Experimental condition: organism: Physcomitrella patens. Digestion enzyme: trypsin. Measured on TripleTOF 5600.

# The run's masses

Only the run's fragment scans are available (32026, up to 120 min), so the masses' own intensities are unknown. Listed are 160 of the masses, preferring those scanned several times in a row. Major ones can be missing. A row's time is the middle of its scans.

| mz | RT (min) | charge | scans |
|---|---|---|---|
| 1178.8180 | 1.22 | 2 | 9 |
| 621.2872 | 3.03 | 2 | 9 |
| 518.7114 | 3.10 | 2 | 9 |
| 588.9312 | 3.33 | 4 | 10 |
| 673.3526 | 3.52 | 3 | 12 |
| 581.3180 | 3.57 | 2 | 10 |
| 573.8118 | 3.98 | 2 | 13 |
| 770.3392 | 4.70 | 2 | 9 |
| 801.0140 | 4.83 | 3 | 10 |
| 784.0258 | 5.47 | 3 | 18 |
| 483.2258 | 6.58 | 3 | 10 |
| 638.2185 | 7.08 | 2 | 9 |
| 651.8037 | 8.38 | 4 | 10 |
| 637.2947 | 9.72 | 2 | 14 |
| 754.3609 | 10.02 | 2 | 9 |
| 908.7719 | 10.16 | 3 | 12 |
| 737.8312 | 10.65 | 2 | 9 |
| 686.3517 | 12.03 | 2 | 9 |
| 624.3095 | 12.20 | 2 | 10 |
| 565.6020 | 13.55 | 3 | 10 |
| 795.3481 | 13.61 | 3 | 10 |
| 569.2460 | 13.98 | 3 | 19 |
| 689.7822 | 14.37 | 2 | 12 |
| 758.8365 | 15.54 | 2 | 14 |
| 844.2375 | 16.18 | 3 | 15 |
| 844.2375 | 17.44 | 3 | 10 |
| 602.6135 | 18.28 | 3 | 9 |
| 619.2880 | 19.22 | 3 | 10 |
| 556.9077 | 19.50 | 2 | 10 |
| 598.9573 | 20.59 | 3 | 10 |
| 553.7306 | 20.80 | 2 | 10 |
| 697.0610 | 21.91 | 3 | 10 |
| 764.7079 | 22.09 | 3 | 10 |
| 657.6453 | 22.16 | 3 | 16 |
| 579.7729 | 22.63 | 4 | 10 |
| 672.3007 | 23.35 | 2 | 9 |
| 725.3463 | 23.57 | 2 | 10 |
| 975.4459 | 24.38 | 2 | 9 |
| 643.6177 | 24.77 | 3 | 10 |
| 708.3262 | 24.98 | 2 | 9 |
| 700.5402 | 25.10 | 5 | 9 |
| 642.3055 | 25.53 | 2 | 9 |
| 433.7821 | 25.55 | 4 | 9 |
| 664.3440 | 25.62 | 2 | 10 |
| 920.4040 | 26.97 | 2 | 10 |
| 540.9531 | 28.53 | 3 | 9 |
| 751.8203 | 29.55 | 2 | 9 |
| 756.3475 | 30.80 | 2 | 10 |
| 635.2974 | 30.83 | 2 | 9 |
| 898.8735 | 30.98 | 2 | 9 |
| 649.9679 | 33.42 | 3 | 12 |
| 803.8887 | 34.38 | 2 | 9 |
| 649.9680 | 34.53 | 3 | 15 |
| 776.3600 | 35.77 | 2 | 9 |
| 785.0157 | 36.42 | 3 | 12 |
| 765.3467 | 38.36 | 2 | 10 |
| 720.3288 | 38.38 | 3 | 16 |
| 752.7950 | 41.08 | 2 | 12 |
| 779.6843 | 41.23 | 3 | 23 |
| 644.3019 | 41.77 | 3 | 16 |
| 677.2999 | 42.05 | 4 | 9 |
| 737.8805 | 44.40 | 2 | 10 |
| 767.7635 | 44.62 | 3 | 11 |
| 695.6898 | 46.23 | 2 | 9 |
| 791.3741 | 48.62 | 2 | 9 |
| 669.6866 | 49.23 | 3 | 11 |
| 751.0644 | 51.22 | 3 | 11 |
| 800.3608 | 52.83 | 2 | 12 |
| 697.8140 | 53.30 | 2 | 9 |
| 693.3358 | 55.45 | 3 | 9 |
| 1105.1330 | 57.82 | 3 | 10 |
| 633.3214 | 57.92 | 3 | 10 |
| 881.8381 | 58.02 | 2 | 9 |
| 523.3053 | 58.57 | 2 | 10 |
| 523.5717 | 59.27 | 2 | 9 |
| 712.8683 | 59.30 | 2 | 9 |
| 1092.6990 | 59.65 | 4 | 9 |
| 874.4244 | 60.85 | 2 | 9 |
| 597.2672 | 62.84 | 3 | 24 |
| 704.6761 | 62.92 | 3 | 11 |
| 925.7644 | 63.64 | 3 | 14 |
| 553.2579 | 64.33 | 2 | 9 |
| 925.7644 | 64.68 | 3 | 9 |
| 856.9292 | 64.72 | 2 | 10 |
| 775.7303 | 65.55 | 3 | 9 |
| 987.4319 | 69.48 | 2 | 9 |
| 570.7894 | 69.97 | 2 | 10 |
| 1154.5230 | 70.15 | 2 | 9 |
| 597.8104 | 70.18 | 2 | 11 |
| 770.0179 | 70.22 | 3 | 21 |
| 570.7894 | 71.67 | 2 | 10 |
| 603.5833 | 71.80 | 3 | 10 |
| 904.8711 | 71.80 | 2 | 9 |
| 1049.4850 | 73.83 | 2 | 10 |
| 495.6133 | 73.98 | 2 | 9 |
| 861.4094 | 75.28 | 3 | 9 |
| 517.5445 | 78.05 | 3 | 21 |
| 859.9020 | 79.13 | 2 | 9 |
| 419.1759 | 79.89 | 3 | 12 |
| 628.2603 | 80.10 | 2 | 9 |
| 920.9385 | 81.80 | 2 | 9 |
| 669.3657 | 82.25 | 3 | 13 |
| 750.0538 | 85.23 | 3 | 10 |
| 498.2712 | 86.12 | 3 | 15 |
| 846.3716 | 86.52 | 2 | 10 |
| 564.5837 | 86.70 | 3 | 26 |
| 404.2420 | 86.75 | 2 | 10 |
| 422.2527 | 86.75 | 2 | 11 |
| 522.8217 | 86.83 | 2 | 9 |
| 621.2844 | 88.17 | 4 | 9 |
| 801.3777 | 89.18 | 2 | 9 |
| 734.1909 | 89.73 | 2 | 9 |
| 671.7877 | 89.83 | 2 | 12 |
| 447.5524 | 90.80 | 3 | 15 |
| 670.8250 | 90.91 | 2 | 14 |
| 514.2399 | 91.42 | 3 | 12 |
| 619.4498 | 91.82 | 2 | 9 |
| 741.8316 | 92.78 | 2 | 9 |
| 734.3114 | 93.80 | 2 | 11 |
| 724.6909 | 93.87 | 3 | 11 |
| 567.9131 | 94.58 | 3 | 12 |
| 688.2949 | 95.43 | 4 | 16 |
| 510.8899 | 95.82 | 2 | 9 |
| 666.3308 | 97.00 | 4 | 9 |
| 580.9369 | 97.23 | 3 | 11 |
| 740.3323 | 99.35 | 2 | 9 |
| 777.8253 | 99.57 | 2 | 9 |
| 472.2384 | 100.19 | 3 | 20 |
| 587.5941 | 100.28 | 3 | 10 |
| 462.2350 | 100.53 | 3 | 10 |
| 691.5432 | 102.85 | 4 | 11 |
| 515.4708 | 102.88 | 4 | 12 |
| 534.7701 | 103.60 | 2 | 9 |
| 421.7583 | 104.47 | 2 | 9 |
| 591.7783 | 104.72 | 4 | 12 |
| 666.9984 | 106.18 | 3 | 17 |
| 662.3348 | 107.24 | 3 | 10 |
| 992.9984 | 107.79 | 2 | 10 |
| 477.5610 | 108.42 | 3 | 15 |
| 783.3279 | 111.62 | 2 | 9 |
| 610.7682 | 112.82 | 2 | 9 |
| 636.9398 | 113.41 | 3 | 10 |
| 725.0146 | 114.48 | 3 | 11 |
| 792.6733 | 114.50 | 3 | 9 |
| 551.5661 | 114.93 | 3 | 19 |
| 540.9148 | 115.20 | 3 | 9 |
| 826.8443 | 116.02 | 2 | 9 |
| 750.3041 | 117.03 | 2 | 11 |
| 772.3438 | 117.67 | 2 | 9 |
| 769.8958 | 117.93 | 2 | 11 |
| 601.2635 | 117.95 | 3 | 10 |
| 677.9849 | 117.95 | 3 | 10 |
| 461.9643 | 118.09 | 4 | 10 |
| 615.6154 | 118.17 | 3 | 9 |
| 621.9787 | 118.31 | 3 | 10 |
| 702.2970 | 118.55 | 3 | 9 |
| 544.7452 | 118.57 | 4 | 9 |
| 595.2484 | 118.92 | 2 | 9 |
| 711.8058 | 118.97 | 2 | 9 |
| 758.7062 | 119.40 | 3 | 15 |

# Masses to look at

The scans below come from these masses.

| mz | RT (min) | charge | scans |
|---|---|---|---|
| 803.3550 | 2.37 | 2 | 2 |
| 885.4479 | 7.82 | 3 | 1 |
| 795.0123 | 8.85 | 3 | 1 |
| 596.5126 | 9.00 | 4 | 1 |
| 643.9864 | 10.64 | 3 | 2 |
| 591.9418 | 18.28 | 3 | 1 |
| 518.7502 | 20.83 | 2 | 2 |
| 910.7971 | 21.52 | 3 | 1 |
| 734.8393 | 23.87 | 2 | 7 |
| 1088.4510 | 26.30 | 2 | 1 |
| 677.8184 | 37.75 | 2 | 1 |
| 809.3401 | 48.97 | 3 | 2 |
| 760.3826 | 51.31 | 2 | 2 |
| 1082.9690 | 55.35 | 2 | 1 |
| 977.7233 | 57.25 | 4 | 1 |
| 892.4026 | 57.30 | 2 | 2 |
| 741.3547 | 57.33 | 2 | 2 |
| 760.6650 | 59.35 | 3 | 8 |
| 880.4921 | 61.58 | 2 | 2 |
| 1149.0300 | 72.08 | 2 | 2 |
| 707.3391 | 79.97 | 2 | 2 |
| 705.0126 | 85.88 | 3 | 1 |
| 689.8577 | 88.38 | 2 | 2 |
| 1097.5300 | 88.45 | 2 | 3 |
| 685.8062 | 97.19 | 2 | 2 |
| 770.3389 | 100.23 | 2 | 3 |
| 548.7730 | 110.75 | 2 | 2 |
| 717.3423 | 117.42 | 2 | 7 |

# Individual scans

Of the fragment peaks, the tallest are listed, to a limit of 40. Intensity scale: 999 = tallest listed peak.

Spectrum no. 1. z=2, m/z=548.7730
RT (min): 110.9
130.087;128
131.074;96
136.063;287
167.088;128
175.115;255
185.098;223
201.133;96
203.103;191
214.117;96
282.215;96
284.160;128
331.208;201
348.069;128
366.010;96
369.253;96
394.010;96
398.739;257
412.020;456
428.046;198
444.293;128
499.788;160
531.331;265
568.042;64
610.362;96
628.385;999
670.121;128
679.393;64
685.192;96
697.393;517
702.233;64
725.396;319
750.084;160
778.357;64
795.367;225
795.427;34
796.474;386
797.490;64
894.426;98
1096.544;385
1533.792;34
Best match: TTVS[+79.9663]PSLVGR (near certain, 99%)
Fragment annotation:
| m/z | ion |
|---|---|
| 628.385 | y6 |
| 697.393 | y7-H3PO4 |
| 796.474 | y8-H3PO4 |
| 1096.544 | prec |
| 531.331 | y5 |
| 398.739 | y8-H3PO4++ |
| 795.367 | y7 |
| 331.208 | y3 |
| 203.103 | b2 |
| 499.788 | prec-H3PO4++ |
| 284.160 | b3-H2O |
| 444.293 | y4 |
| 610.362 | y6-H2O |
| 778.357 | y7-NH3 |

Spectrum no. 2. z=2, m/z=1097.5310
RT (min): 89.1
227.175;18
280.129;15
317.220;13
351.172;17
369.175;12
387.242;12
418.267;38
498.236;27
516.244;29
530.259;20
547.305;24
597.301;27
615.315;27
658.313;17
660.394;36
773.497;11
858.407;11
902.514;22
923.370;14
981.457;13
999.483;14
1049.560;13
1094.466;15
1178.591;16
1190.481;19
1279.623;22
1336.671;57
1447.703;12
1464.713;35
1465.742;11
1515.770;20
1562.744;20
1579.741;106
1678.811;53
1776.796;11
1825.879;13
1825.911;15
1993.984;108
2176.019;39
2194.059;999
Best match: EAPAFVDQGTEM[+15.9949]EILETGIK (near certain, 99%)
Fragment annotation:
| m/z | ion |
|---|---|
| 2194.059 | prec |
| 1993.984 | y18 |
| 1579.741 | y14 |
| 1336.671 | y12 |
| 1678.811 | y15 |
| 418.267 | y4 |
| 660.394 | y6 |
| 1464.713 | y13 |
| 516.244 | b5 |
| 498.236 | b5-H2O |
| 615.315 | b6 |
| 597.301 | b6-H2O |
| 547.305 | y5 |
| 1279.623 | y11 |
| 902.514 | y8 |
| 530.259 | internal PAFVD |
| 1562.744 | y14-NH3 |
| 351.172 | b4-H2O |
| 658.313 | internal PAFVDQ |
| 1178.591 | y10 |
| 280.129 | b3-H2O |
| 1825.879 | y16 |
| 1049.560 | y9 |
| 317.220 | y3 |
| 1447.703 | y13-NH3 |
| 369.175 | b4 |
| 858.407 | b8 |
| 1776.796 | b16 |

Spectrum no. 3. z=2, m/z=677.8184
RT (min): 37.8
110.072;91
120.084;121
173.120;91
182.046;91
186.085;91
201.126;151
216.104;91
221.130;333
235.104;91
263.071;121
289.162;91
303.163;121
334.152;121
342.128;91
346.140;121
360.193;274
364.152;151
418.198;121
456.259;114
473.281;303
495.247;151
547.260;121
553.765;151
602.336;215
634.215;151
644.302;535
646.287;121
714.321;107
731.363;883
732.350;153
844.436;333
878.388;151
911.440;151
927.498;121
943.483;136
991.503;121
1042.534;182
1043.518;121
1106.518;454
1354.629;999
Best match: TFDM[+15.9949]IEEIANR (near certain, 99%)
Fragment annotation:
| m/z | ion |
|---|---|
| 1354.629 | prec |
| 731.363 | y6 |
| 1106.518 | y9 |
| 221.130 | a2 |
| 844.436 | y7 |
| 473.281 | y4 |
| 360.193 | y3 |
| 602.336 | y5 |
| 364.152 | b3 |
| 553.765 | y9++ |
| 263.071 | internal DM[+15.9949] |
| 346.140 | b3-H2O |
| 927.498 | y8-CH4SO |
| 991.503 | y8 |
| 456.259 | y4-NH3 |
| 289.162 | y2 |

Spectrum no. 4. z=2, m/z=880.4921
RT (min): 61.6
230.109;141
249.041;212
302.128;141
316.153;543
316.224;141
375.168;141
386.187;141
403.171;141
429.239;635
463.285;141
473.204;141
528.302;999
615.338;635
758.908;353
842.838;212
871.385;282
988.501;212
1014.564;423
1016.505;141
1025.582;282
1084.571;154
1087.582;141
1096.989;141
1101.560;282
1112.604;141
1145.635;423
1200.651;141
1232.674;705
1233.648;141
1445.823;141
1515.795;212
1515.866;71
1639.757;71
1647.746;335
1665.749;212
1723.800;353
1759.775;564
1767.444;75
Best match: SDIIVSPSILSANFAIL (near certain, 99%)
Fragment annotation:
| m/z | ion |
|---|---|
| 528.302 | b5 |
| 1232.674 | y12 |
| 429.239 | b4 |
| 615.338 | b6 |
| 316.153 | b3 |
| 1145.635 | y11 |
| 1025.582 | b10 |
| 1515.795 | b15 |
| 316.224 | y3 |
| 463.285 | y4 |
| 1112.604 | b11 |

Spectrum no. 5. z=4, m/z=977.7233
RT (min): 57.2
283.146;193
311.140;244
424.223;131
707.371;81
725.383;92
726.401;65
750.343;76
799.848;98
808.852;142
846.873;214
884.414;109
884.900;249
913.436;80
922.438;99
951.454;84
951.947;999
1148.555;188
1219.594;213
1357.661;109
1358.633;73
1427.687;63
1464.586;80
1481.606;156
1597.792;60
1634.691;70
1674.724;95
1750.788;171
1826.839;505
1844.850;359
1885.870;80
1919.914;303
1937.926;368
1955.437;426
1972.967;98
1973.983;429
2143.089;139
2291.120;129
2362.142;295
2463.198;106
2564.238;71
Best match: FYLSTISDTDTTTTAM[+15.9949]AVFEVVAAHAPNEEYIVER (very likely, 90%)
Fragment annotation:
| m/z | ion |
|---|---|
| 311.140 | b2 |
| 1219.594 | y10 |
| 283.146 | a2 |
| 1148.555 | y9 |
| 2143.089 | y19 |
| 424.223 | b3 |
| 922.438 | y25+++ |
| 1972.967 | y17 |
| 725.383 | b6 |
| 707.371 | b6-H2O |
| 1427.687 | y12 |
| 1597.792 | y14 |

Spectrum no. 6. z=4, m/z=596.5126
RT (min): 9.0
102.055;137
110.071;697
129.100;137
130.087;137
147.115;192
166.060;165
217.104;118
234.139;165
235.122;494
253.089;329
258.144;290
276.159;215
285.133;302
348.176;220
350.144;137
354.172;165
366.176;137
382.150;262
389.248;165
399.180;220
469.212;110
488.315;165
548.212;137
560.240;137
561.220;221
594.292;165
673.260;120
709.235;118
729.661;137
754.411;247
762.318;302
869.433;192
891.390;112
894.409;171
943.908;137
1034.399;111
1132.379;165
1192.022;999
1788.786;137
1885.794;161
Best match: VNFHPHDS[+79.9663]EEELDHEVIEK (very likely, 90%)
Fragment annotation:
| m/z | ion |
|---|---|
| 1192.022 | prec++ |
| 110.071 | immonium H |
| 258.144 | y2-H2O |
| 754.411 | y6 |
| 399.180 | internal NFH |
| 276.159 | y2 |
| 869.433 | y7 |
| 147.115 | y1 |
| 894.409 | y15-H3PO4++ |
| 389.248 | y3 |
| 488.315 | y4 |
| 1885.794 | y15 |
| 102.055 | immonium E |
| 130.087 | y1-NH3 |

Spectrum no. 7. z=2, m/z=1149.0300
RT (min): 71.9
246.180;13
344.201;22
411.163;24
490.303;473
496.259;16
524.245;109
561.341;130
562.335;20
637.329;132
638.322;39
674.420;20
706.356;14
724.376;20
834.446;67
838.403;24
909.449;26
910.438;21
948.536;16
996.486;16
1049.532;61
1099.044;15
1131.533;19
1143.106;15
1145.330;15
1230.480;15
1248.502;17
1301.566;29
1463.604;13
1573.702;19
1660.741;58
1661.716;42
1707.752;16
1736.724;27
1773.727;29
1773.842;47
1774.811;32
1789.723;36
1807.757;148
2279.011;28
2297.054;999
Best match: HSDAIISNASC[+47.9847]TTNC[+57.0215]LAPFVK (very likely, 85%)
Fragment annotation:
| m/z | ion |
|---|---|
| 2297.054 | prec |
| 490.303 | y4 |
| 1807.757 | b17 |
| 637.329 | b6 |
| 561.341 | y5 |
| 524.245 | b5 |
| 834.446 | y7 |
| 1049.532 | y9 |
| 1660.741 | y15 |
| 1773.842 | y16 |
| 1789.723 | b17-H2O |
| 1301.566 | y11 |
| 1736.724 | b16 |
| 909.449 | b9 |
| 411.163 | b4 |
| 838.403 | b8 |
| 674.420 | y6 |
| 724.376 | b7 |
| 1573.702 | y14 |
| 1248.502 | b12 |
| 996.486 | b10 |
| 706.356 | b7-H2O |
| 1463.604 | b14 |
| 246.180 | y2 |

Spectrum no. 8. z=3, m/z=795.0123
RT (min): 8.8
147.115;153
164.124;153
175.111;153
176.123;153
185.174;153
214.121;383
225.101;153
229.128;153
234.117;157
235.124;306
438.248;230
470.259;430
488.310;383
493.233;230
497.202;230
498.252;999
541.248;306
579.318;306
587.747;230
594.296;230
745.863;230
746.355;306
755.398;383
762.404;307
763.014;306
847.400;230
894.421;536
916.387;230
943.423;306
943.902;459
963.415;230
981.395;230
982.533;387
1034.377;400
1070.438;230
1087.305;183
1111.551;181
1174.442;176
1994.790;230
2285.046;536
Best match: VNFHPHDS[+79.9663]EEELDHEVIEK (very likely, 90%)
Fragment annotation:
| m/z | ion |
|---|---|
| 498.252 | b4 |
| 894.421 | y15-H3PO4++ |
| 470.259 | a4 |
| 982.533 | y8 |
| 214.121 | b2 |
| 488.310 | y4 |
| 943.423 | y15++ |
| 587.747 | b10-H3PO4++ |
| 847.400 | b7 |
| 1994.790 | b16 |
| 1111.551 | y9 |
| 147.115 | y1 |

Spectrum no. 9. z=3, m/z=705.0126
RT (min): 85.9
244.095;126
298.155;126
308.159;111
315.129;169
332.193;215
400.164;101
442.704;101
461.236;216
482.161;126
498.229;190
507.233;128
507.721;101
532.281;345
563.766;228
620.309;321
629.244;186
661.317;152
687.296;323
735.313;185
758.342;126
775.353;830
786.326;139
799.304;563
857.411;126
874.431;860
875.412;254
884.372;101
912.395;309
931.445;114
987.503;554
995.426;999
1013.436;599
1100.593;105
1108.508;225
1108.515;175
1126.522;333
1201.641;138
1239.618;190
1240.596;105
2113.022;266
Best match: AM[+15.9949]VHDNDITILVNEAENAK (very likely, 90%); else AMVH[+15.9949]DNDITILVNEAENAK (long shot, 5%)
Fragment annotation for the first candidate:
| m/z | ion |
|---|---|
| 995.426 | b9-H2O |
| 874.431 | y8 |
| 775.353 | y7 |
| 1013.436 | b9 |
| 799.304 | b7 |
| 987.503 | y9 |
| 532.281 | y5 |
| 1126.522 | b10 |
| 620.309 | b11++ |
| 912.395 | b8 |
| 2113.022 | prec |
| 563.766 | b10++ |
| 1108.508 | b10-H2O |
| 461.236 | y4 |
| 332.193 | y3 |
| 1239.618 | b11 |
| 315.129 | internal NEA |
| 661.317 | y6 |
| 1201.641 | y11 |
| 244.095 | internal NE |
| 482.161 | internal HDND |
| 758.342 | y7-NH3 |
| 857.411 | y8-NH3 |
| 1100.593 | y10 |

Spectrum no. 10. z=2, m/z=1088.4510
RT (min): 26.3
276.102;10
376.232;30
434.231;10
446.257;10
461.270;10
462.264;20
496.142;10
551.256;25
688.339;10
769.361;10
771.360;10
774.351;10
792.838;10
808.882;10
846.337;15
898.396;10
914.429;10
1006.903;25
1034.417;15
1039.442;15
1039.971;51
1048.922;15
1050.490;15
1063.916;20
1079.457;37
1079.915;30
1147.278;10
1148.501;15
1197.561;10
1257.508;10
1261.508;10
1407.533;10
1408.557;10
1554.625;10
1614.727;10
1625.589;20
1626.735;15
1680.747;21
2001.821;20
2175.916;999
Best match: SSGPS[+79.9663]PPRSEDTEFAGM[+15.9949]SLQ (likely, 75%); else S[+79.9663]SGPSPPRSEDTEFAGM[+15.9949]SLQ (long shot, 5%); else SS[+79.9663]GPSPPRSEDTEFAGM[+15.9949]SLQ (long shot, 5%)
Fragment annotation for the first candidate:
| m/z | ion |
|---|---|
| 1079.457 | prec-H2O++ |
| 1079.915 | prec-NH3++ |
| 551.256 | y5 |
| 1006.903 | b19-NH3++ |
| 1680.747 | y15 |
| 2001.821 | y18 |
| 1039.442 | prec-H3PO4++ |
| 846.337 | b8 |
| 496.142 | b5 |
| 769.361 | y7 |
| 792.838 | b16-H3PO4++ |
| 898.396 | y8 |
| 1407.533 | b13 |
| 1554.625 | b14 |

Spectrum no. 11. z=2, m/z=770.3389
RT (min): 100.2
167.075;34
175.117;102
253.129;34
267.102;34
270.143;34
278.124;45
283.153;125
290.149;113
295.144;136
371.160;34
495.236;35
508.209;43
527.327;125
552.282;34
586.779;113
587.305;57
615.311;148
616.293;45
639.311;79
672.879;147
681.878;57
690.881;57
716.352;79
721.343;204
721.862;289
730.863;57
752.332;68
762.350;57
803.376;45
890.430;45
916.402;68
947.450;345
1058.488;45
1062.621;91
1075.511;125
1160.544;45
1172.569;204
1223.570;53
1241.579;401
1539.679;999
Best match: SLS[+79.9663]PQGSSTPIDDR (likely, 70%); else S[+79.9663]LSPQGSSTPIDDR (long shot, 25%)
Fragment annotation for the first candidate:
| m/z | ion |
|---|---|
| 1539.679 | prec |
| 1241.579 | y12-H3PO4 |
| 947.450 | y9 |
| 721.343 | prec-H3PO4++ |
| 1172.569 | y11 |
| 615.311 | y5 |
| 1075.511 | y10 |
| 290.149 | y2 |
| 586.779 | y11++ |
| 175.117 | y1 |
| 639.311 | b7-H3PO4 |
| 716.352 | y6 |
| 803.376 | y7 |
| 890.430 | y8 |
| 1058.488 | y10-NH3 |
| 552.282 | b6-H3PO4 |
| 270.143 | b3-H3PO4 |

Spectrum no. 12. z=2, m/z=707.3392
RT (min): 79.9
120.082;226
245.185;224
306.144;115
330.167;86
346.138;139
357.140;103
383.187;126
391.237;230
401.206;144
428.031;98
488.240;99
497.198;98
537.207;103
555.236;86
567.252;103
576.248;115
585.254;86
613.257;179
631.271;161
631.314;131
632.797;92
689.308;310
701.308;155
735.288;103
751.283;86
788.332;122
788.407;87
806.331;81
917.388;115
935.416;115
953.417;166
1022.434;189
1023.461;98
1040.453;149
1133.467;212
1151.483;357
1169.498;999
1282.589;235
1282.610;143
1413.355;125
Best match: LGTESSGSSFSEIL (very likely, 90%)
Fragment annotation:
| m/z | ion |
|---|---|
| 1169.498 | b12 |
| 1151.483 | b12-H2O |
| 1282.589 | b13 |
| 120.082 | immonium F |
| 245.185 | y2 |
| 1022.434 | b11-H2O |
| 953.417 | b10 |
| 701.308 | b8-H2O |
| 1040.453 | b11 |
| 401.206 | b4 |
| 383.187 | b4-H2O |
| 788.332 | b9-H2O |
| 935.416 | b10-H2O |
| 488.240 | b5 |
| 330.167 | internal SEI |

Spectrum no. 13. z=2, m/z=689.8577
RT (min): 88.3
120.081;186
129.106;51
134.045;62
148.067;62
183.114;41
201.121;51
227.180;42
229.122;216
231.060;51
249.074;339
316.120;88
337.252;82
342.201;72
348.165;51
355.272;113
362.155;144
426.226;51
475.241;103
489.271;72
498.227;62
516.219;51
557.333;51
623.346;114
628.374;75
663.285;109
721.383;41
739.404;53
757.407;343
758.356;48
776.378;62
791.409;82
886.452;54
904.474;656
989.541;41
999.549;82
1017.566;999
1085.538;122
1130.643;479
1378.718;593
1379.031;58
Best match: KLISDAEFLLDD (near certain, 99%)
Fragment annotation:
| m/z | ion |
|---|---|
| 1017.566 | b9 |
| 904.474 | b8 |
| 1378.718 | prec |
| 1130.643 | b10 |
| 757.407 | b7 |
| 249.074 | y2 |
| 120.081 | immonium F |
| 362.155 | y3 |
| 623.346 | b11++ |
| 355.272 | b3 |
| 475.241 | y4 |
| 999.549 | b9-H2O |
| 628.374 | b6 |
| 489.271 | internal FLLD |
| 342.201 | internal LLD |
| 134.045 | y1 |
| 886.452 | b8-H2O |
| 739.404 | b7-H2O |
| 231.060 | y2-H2O |
| 557.333 | b5 |

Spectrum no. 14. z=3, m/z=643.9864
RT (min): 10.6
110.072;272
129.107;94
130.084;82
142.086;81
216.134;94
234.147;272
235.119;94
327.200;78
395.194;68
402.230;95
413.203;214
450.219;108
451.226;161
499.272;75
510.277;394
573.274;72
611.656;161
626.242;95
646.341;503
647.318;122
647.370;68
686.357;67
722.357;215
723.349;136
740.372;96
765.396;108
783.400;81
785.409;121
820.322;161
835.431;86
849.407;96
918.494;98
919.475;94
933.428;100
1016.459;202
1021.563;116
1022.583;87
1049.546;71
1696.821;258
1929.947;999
Best match: RGLNS[+79.9663]PDLTIHPVTDSK (very likely, 90%)
Fragment annotation:
| m/z | ion |
|---|---|
| 1929.947 | prec |
| 646.341 | y6 |
| 510.277 | b5-H3PO4 |
| 234.147 | y2 |
| 110.072 | immonium H |
| 1696.821 | b15 |
| 722.357 | b7-H3PO4 |
| 413.203 | internal PVTD |
| 1016.459 | b9-H2O |
| 820.322 | b7 |
| 765.396 | y7-H2O |
| 450.219 | y4 |
| 933.428 | b8 |
| 216.134 | y2-H2O |
| 235.119 | internal HP |
| 835.431 | b8-H3PO4 |
| 783.400 | y7 |
| 499.272 | y9++ |

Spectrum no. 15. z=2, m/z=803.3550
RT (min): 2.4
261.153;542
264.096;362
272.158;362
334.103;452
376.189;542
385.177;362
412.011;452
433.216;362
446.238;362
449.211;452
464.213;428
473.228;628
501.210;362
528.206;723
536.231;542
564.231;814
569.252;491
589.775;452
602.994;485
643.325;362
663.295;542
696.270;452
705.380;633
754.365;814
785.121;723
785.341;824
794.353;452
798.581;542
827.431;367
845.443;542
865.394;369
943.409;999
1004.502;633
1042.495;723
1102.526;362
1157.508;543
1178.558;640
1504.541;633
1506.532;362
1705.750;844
Best match: VSDFDVGT[+79.9663]PTSTTAK (likely, 70%); else VSDFDVGTPTS[+79.9663]TTAK (long shot, 10%)
Fragment annotation for the first candidate:
| m/z | ion |
|---|---|
| 943.409 | y9 |
| 564.231 | b5 |
| 754.365 | prec-H3PO4++ |
| 1042.495 | y10 |
| 705.380 | y7 |
| 1157.508 | y11 |
| 663.295 | b6 |
| 845.443 | y9-H3PO4 |
| 449.211 | b4 |
| 794.353 | prec-H2O++ |

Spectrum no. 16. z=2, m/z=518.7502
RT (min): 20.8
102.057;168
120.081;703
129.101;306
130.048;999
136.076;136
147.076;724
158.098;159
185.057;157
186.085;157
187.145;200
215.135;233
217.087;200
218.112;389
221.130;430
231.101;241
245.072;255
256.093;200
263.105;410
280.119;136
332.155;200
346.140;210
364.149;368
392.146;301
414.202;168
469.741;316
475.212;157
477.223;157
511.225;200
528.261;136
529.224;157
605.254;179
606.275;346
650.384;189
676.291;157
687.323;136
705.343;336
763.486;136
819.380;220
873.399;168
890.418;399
Best match: LTFDEVNAQ (near certain, 99%)
Fragment annotation:
| m/z | ion |
|---|---|
| 130.048 | y1-NH3 |
| 147.076 | y1 |
| 120.081 | immonium F |
| 890.418 | b8 |
| 218.112 | y2 |
| 364.149 | internal TFD |
| 606.275 | b5 |
| 705.343 | b6 |
| 392.146 | internal FDE |
| 215.135 | b2 |
| 819.380 | b7 |
| 346.140 | internal TFD-H2O |
| 332.155 | y3 |
| 187.145 | a2 |
| 414.202 | y4-NH3 |
| 873.399 | b8-NH3 |
| 186.085 | internal NA |
| 687.323 | b6-H2O |

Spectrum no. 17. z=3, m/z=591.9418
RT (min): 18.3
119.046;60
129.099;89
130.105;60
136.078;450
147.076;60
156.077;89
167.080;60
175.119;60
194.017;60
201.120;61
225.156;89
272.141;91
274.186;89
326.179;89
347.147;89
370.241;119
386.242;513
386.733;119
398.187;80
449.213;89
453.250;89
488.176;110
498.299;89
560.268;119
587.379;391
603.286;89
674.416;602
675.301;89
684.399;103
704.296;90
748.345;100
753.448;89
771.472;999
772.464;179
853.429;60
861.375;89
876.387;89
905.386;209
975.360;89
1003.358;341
Best match: GGYGRDS[+79.9663]TEPSSLLVR (likely, 65%); else GGYGRDST[+79.9663]EPSSLLVR (long shot, 25%)
Fragment annotation for the first candidate:
| m/z | ion |
|---|---|
| 771.472 | y7 |
| 674.416 | y6 |
| 386.242 | y7++ |
| 136.078 | immonium Y |
| 587.379 | y5 |
| 1003.358 | b9 |
| 905.386 | b9-H3PO4 |
| 370.241 | y3-NH3 |
| 274.186 | y2 |
| 753.448 | y7-H2O |
| 975.360 | a9 |
| 175.119 | y1 |

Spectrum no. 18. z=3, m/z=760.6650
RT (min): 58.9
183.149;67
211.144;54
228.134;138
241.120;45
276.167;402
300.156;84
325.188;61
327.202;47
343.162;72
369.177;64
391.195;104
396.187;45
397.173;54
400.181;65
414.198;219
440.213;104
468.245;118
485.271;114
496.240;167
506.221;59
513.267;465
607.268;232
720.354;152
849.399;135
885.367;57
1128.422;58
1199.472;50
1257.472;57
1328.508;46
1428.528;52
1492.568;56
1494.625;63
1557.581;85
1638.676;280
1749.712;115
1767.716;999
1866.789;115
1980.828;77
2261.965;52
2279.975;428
Best match: ADLNVPLNDAC[+305.0682]EITDDTR (very likely, 90%)
Fragment annotation:
| m/z | ion |
|---|---|
| 1767.716 | y13 |
| 513.267 | b5 |
| 2279.975 | prec |
| 276.167 | y2 |
| 607.268 | y5 |
| 414.198 | b4 |
| 496.240 | b5-NH3 |
| 720.354 | y6 |
| 228.134 | internal LN |
| 849.399 | y7 |
| 1749.712 | y13-H2O |
| 1866.789 | y14 |
| 485.271 | a5 |
| 391.195 | y3 |
| 440.213 | internal PLND |
| 1557.581 | y11 |
| 300.156 | b3 |
| 1980.828 | y15 |
| 343.162 | internal DLN |
| 183.149 | internal PL-CO |
| 325.188 | internal PLN |
| 506.221 | y4 |
| 1257.472 | y8 |
| 211.144 | internal PL |
| 397.173 | b4-NH3 |
| 327.202 | internal LNV |
| 1328.508 | y9 |
| 396.187 | b4-H2O |

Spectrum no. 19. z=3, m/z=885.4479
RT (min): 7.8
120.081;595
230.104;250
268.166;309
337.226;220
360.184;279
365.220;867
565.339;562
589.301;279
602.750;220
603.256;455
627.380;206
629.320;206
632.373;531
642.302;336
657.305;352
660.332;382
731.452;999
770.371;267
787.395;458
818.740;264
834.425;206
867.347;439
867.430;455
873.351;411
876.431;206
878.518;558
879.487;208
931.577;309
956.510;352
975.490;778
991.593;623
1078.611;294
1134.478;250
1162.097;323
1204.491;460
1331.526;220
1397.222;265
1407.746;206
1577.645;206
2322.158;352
Best match: TVPPAVPGIVFLSGGQSEEEATQNLN (very likely, 90%)
Fragment annotation:
| m/z | ion |
|---|---|
| 120.081 | immonium F |
| 565.339 | b6 |
| 660.332 | y6 |
| 931.577 | b10 |
| 1078.611 | b11 |
| 360.184 | y3 |
| 589.301 | y5 |
| 818.740 | y24+++ |
| 1134.478 | y10 |

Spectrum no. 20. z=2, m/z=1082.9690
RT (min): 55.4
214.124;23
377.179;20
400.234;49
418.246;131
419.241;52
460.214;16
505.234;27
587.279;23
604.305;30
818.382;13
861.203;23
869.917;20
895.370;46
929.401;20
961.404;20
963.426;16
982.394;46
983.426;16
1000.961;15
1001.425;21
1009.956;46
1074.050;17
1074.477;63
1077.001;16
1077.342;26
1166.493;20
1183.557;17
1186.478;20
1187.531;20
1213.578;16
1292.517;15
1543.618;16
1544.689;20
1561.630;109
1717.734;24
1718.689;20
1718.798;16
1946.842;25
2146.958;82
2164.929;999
Best match: VNYAGVSTNNYSPDELEAAE plus a sodium ion in place of a proton (+21.982 Da), site not determined (toss-up, 40%)
Fragment annotation:
| m/z | ion |
|---|---|
| 2164.929 | prec |
| 1561.630 | y14 |
| 895.370 | y8 |
| 982.394 | y9 |
| 604.305 | b6 |
| 505.234 | b5 |
| 1946.842 | b18 |
| 1717.734 | y16 |
| 587.279 | b6-NH3 |
| 377.179 | b3 |
| 1166.493 | b11-NH3 |
| 1183.557 | b11 |
| 1543.618 | y14-H2O |

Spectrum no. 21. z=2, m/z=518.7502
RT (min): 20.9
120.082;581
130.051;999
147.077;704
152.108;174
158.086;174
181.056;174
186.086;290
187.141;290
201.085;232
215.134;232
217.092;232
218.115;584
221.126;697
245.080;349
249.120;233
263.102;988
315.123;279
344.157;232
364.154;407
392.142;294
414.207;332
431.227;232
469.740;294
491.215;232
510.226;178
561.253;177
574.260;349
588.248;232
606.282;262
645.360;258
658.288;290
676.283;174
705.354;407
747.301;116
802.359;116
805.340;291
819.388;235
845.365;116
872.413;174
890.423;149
The same precursor as scan 16 and at about the same time. Recurring here: scan 16's b5, b6, b7, b8, y1 and y2.
Best match: LTFDEVNAQ (very likely, 95%)
Fragment annotation:
| m/z | ion |
|---|---|
| 130.051 | y1-NH3 |
| 263.102 | internal FD |
| 147.077 | y1 |
| 218.115 | y2 |
| 120.082 | immonium F |
| 705.354 | b6 |
| 364.154 | internal TFD |
| 245.080 | internal DE |
| 805.340 | y7-NH3 |
| 187.141 | a2 |
| 606.282 | b5 |
| 819.388 | b7 |
| 201.085 | y2-NH3 |
| 431.227 | y4 |
| 491.215 | internal FDEV |
| 872.413 | b8-H2O |
| 890.423 | b8 |
| 802.359 | b7-NH3 |

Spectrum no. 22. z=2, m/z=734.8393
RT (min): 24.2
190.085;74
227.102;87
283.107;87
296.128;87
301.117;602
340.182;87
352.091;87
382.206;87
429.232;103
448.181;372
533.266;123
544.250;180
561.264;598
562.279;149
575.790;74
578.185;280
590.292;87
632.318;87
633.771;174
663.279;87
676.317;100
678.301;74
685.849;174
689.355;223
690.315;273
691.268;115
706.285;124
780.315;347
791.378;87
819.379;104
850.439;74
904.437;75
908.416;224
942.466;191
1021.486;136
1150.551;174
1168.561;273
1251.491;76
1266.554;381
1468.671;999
Best match: DGQFIKPSS[+79.9663]PEIA (likely, 80%); else DGQFIKPS[+79.9663]SPEIA (long shot, 20%)
Fragment annotation for the first candidate:
| m/z | ion |
|---|---|
| 1468.671 | prec |
| 301.117 | b3 |
| 561.264 | b5 |
| 1266.554 | b11 |
| 448.181 | b4 |
| 780.315 | y7 |
| 578.185 | internal PSS[+79.9663]PE |
| 690.315 | b12++ |
| 1168.561 | y10 |
| 908.416 | y8 |
| 689.355 | b6 |
| 942.466 | b9-H3PO4 |
| 685.849 | prec-H3PO4++ |
| 633.771 | b11++ |
| 1150.551 | y10-H2O |
| 1021.486 | y9 |
| 533.266 | a5 |
| 691.268 | internal PSS[+79.9663]PEI |
| 429.232 | y4 |
| 352.091 | internal PSS[+79.9663] |
| 227.102 | internal PE |
| 283.107 | b3-H2O |

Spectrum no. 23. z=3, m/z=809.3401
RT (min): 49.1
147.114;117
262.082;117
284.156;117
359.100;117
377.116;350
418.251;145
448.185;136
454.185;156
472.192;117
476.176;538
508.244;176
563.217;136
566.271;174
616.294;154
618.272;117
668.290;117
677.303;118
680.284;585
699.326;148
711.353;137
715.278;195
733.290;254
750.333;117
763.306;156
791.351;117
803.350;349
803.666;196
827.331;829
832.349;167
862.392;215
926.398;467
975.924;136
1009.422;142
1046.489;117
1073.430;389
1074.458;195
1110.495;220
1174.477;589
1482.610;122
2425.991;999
Best match: C[+57.0215]TDVSSTVDSSLTM[+15.9949]VMGDDM[+31.9898]VK (long shot, 25%); else C[+57.0215]TDVSSTVDSSLTM[+15.9949]VM[+31.9898]GDDMVK (long shot, 15%)
Fragment annotation for the first candidate:
| m/z | ion |
|---|---|
| 827.331 | y7 |
| 1174.477 | y10 |
| 476.176 | b4 |
| 926.398 | y8 |
| 1073.430 | y9 |
| 377.116 | b3 |
| 803.350 | prec-H2O+++ |
| 733.290 | b7-H2O |
| 803.666 | prec-NH3+++ |
| 1074.458 | y20-NH3++ |
| 832.349 | b8-H2O |
| 563.217 | b5 |
| 448.185 | a4 |
| 975.924 | y18++ |
| 1482.610 | b14-H2O |
| 147.114 | y1 |
| 262.082 | b2 |
| 359.100 | b3-H2O |

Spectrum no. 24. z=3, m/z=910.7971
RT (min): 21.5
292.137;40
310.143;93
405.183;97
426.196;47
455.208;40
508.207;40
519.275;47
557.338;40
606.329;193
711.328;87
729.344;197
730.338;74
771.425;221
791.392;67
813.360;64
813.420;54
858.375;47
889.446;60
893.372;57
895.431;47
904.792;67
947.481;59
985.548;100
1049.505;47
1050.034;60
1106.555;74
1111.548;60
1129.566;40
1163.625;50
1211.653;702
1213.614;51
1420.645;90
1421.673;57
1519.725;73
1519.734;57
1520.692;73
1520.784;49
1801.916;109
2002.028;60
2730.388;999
Best match: GAESVEGVEASLYQVPETLPEEVLGK (toss-up, 60%)
Fragment annotation:
| m/z | ion |
|---|---|
| 1211.653 | y11 |
| 771.425 | y7 |
| 729.344 | b8 |
| 606.329 | y11++ |
| 985.548 | y9 |
| 1420.645 | b14 |
| 711.328 | b8-H2O |
| 1519.725 | b15 |
| 904.792 | prec-H2O+++ |
| 1111.548 | b12-H2O |
| 2002.028 | y18 |
| 426.196 | b5-H2O |
| 858.375 | b9 |

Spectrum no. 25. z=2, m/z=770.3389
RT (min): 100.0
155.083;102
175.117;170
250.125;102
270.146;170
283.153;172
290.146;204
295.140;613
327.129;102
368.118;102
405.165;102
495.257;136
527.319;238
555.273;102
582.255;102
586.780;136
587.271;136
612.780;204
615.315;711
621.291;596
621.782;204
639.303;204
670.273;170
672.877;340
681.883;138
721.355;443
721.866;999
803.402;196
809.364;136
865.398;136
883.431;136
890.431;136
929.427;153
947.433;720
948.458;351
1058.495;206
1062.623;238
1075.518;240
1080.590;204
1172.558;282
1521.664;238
Best match: SLS[+79.9663]PQGSSTPIDDR (near certain, 98%)
Fragment annotation:
| m/z | ion |
|---|---|
| 947.433 | y9 |
| 615.315 | y5 |
| 621.291 | y12-H3PO4++ |
| 721.355 | prec-H3PO4++ |
| 1172.558 | y11 |
| 1075.518 | y10 |
| 1058.495 | y10-NH3 |
| 290.146 | y2 |
| 639.303 | b7-H3PO4 |
| 803.402 | y7 |
| 175.117 | y1 |
| 270.146 | b3-H3PO4 |
| 670.273 | y12++ |
| 929.427 | y9-H2O |
| 495.257 | b5-H3PO4 |
| 586.780 | y11++ |
| 890.431 | y8 |
| 368.118 | b3 |
| 405.165 | y3 |

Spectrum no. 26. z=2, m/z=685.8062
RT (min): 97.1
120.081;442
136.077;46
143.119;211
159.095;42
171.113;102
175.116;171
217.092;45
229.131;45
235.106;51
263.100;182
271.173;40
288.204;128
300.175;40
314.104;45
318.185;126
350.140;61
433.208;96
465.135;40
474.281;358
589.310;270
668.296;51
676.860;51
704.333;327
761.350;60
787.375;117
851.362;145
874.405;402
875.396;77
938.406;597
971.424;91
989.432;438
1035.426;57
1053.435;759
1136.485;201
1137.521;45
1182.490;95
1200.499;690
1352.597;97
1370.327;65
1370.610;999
Best match: GLFDSM[+15.9949]DDWLR (near certain, 99%)
Fragment annotation:
| m/z | ion |
|---|---|
| 1370.610 | prec |
| 1053.435 | y8 |
| 1200.499 | y9 |
| 938.406 | y7 |
| 120.081 | immonium F |
| 989.432 | y8-CH4SO |
| 874.405 | y7-CH4SO |
| 474.281 | y3 |
| 704.333 | y5 |
| 589.310 | y4 |
| 143.119 | a2 |
| 263.100 | internal FD |
| 175.116 | y1 |
| 851.362 | y6 |
| 288.204 | y2 |
| 318.185 | b3 |
| 787.375 | y6-CH4SO |
| 171.113 | b2 |
| 433.208 | b4 |
| 1182.490 | y9-H2O |
| 1035.426 | y8-H2O |
| 235.106 | internal FD-CO |
| 159.095 | immonium W |
| 271.173 | y2-NH3 |
| 300.175 | b3-H2O |

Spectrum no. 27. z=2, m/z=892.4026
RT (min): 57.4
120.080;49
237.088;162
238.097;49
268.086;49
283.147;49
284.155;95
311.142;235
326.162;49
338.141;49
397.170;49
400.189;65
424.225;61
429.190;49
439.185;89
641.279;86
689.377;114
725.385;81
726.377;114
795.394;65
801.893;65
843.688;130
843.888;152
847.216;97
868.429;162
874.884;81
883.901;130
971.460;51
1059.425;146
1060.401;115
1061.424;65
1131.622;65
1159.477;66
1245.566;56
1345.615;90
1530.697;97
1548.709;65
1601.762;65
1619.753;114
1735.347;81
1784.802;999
Against scan 5, the neutral mass is about 2124.07 Da lighter. Shared peaks include scan 5's b2, b3 and b6.
Best match: FYLSTISDTDTTTTAM[+15.9949] (very likely, 90%)
Fragment annotation:
| m/z | ion |
|---|---|
| 311.142 | b2 |
| 237.088 | y2 |
| 1059.425 | y10 |
| 883.901 | prec-NH3++ |
| 1345.615 | b12 |
| 439.185 | y4 |
| 641.279 | y6 |
| 725.385 | b6 |
| 424.225 | b3 |
| 120.080 | immonium F |
| 283.147 | a2 |
| 338.141 | y3 |

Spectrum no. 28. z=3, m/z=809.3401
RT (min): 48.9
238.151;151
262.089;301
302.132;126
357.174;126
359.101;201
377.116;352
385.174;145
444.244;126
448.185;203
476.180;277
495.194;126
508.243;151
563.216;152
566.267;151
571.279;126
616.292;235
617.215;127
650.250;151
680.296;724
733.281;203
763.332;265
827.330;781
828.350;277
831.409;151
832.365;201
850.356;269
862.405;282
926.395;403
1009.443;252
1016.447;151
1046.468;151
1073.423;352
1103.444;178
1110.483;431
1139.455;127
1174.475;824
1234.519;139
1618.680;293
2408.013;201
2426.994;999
Best match: C[+57.0215]TDVSSTVDSSLTM[+15.9949]VM[+31.9898]GDDMVK (toss-up, 40%); else C[+57.0215]TDVSSTVDSSLTM[+15.9949]VMGDDM[+31.9898]VK (toss-up, 40%); else C[+57.0215]TDVSSTVDSSLTMVM[+31.9898]GDDM[+15.9949]VK (long shot, 5%)
Fragment annotation for the first candidate:
| m/z | ion |
|---|---|
| 1174.475 | y10 |
| 827.330 | y7 |
| 1110.483 | y10-CH4SO |
| 926.395 | y8 |
| 1073.423 | y9 |
| 377.116 | b3 |
| 262.089 | b2 |
| 476.180 | b4 |
| 850.356 | b8 |
| 448.185 | a4 |
| 733.281 | b7-H2O |
| 359.101 | b3-H2O |
| 832.365 | b8-H2O |
| 563.216 | b5 |
| 650.250 | b6 |
| 1016.447 | y19-H2O++ |
| 1234.519 | b12-H2O |
| 1139.455 | b11 |

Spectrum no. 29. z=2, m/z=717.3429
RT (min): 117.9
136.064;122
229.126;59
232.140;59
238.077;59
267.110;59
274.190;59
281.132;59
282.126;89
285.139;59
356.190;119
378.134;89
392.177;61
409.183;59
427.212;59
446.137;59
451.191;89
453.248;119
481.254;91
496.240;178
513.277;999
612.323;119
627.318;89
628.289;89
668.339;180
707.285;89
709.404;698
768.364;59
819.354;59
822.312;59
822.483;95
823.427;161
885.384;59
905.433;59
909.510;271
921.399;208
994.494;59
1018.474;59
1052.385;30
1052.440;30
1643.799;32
Best match: T[+79.9663]QSGASLPVPPSGR (toss-up, 60%); else TQS[+79.9663]GASLPVPPSGR (long shot, 25%)
Fragment annotation for the first candidate:
| m/z | ion |
|---|---|
| 513.277 | y5 |
| 709.404 | y7 |
| 909.510 | y9 |
| 921.399 | b9 |
| 823.427 | b9-H3PO4 |
| 822.483 | y8 |
| 627.318 | b7-H3PO4 |
| 707.285 | b7-H2O |
| 232.140 | y2 |
| 1018.474 | b10 |

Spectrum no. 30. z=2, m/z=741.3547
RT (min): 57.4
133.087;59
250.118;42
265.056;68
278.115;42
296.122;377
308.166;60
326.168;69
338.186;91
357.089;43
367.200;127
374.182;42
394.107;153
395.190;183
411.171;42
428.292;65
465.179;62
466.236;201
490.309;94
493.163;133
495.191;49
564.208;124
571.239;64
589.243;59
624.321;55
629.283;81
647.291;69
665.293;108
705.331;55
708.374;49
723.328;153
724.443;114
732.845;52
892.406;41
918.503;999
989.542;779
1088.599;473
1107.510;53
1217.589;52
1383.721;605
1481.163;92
Best match: S[+79.9663]PEVAPLQLEYR (near certain, 99%)
Fragment annotation:
| m/z | ion |
|---|---|
| 918.503 | y7 |
| 989.542 | y8 |
| 1088.599 | y9 |
| 296.122 | b3-H3PO4 |
| 466.236 | b5-H3PO4 |
| 395.190 | b4-H3PO4 |
| 394.107 | b3 |
| 493.163 | b4 |
| 564.208 | b5 |
| 338.186 | y2 |
| 265.056 | b2 |
| 732.845 | prec-NH3++ |
| 708.374 | y5 |

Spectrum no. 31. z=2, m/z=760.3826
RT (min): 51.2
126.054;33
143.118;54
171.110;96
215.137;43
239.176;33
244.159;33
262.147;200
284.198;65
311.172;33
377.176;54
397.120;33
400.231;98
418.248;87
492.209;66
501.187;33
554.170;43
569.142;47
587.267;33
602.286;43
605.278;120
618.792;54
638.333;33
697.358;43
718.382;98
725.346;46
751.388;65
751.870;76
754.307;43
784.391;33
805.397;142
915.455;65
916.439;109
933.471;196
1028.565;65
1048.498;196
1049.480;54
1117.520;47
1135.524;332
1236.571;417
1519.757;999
Best match: GLLTSDQSLLDDSR (near certain, 99%)
Fragment annotation:
| m/z | ion |
|---|---|
| 1519.757 | prec |
| 1236.571 | y11 |
| 1135.524 | y10 |
| 262.147 | y2 |
| 933.471 | y8 |
| 1048.498 | y9 |
| 805.397 | y7 |
| 605.278 | y5 |
| 916.439 | y8-NH3 |
| 718.382 | y6 |
| 171.110 | b2 |
| 751.870 | prec-NH3++ |
| 492.209 | y4 |
| 284.198 | b3 |
| 751.388 | prec-H2O++ |
| 915.455 | y8-H2O |
| 1028.565 | b10 |
| 143.118 | a2 |
| 377.176 | y3 |
| 618.792 | y11++ |
| 1117.520 | y10-H2O |
| 215.137 | internal LT |
| 697.358 | b7-H2O |
| 587.267 | y5-H2O |
| 784.391 | b8-H2O |

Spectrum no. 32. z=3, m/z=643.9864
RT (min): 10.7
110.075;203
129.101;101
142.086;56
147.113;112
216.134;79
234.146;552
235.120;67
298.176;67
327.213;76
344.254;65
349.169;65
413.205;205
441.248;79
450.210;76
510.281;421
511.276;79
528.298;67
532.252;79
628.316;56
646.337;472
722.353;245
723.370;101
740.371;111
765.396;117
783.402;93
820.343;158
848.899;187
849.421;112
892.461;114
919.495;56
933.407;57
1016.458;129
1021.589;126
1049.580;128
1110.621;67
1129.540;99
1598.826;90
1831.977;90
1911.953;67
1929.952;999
Same precursor as scan 14 and at about the same time. Shared peaks include scan 14's b8, y2, y6 and y7.
Best match: RGLNS[+79.9663]PDLTIHPVTDSK (near certain, 99%)
Fragment annotation:
| m/z | ion |
|---|---|
| 1929.952 | prec |
| 234.146 | y2 |
| 646.337 | y6 |
| 510.281 | b5-H3PO4 |
| 722.353 | b7-H3PO4 |
| 413.205 | internal PVTD |
| 848.899 | b15++ |
| 820.343 | b7 |
| 1016.458 | b9-H2O |
| 1049.580 | b10-H3PO4 |
| 765.396 | y7-H2O |
| 147.113 | y1 |
| 129.101 | y1-H2O |
| 1129.540 | b10-H2O |
| 783.402 | y7 |
| 1598.826 | b15-H3PO4 |
| 532.252 | y5-NH3 |
| 216.134 | y2-H2O |
| 327.213 | b3 |
| 235.120 | internal HP |
| 298.176 | internal PVT |
| 1110.621 | y10 |
| 349.169 | y3 |
| 933.407 | b8 |

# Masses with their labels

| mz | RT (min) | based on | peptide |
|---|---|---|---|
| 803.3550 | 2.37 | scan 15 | VSDFDVGT[+79.9663]PTSTTAK (uncertain) |
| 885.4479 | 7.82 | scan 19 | TVPPAVPGIVFLSGGQSEEEATQNLN |
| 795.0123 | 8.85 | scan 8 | VNFHPHDS[+79.9663]EEELDHEVIEK |
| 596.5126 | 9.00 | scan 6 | VNFHPHDS[+79.9663]EEELDHEVIEK |
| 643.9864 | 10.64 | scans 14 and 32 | RGLNS[+79.9663]PDLTIHPVTDSK |
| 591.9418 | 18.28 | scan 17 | GGYGRDS[+79.9663]TEPSSLLVR (site uncertain) |
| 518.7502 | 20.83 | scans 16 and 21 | LTFDEVNAQ |
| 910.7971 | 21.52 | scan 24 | GAESVEGVEASLYQVPETLPEEVLGK (uncertain) |
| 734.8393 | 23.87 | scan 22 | DGQFIKPSS[+79.9663]PEIA (site uncertain) |
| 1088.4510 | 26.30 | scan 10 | SSGPS[+79.9663]PPRSEDTEFAGM[+15.9949]SLQ (site uncertain) |
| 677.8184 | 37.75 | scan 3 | TFDM[+15.9949]IEEIANR |
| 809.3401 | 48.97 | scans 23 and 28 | C[+57.0215]TDVSSTVDSSLTM[+15.9949]VM[+31.9898]GDDMVK (site uncertain) |
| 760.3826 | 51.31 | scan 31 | GLLTSDQSLLDDSR |
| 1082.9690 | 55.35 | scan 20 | VNYAGVSTNNYSPDELEAAE plus a sodium ion in place of a proton (+21.982 Da), site not determined (only a guess) |
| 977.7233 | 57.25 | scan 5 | FYLSTISDTDTTTTAM[+15.9949]AVFEVVAAHAPNEEYIVER |
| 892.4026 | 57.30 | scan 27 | FYLSTISDTDTTTTAM[+15.9949] |
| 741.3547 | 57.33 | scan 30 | S[+79.9663]PEVAPLQLEYR |
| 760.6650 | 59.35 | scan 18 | ADLNVPLNDAC[+305.0682]EITDDTR |
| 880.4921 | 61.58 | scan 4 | SDIIVSPSILSANFAIL |
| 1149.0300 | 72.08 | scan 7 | HSDAIISNASC[+47.9847]TTNC[+57.0215]LAPFVK |
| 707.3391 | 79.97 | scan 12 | LGTESSGSSFSEIL |
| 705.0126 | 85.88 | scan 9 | AM[+15.9949]VHDNDITILVNEAENAK (site uncertain) |
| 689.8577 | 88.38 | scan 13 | KLISDAEFLLDD |
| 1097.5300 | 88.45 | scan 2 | EAPAFVDQGTEM[+15.9949]EILETGIK |
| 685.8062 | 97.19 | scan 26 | GLFDSM[+15.9949]DDWLR |
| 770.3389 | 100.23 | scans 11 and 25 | SLS[+79.9663]PQGSSTPIDDR |
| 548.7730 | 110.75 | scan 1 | TTVS[+79.9663]PSLVGR |
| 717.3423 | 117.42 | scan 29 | T[+79.9663]QSGASLPVPPSGR (site uncertain) |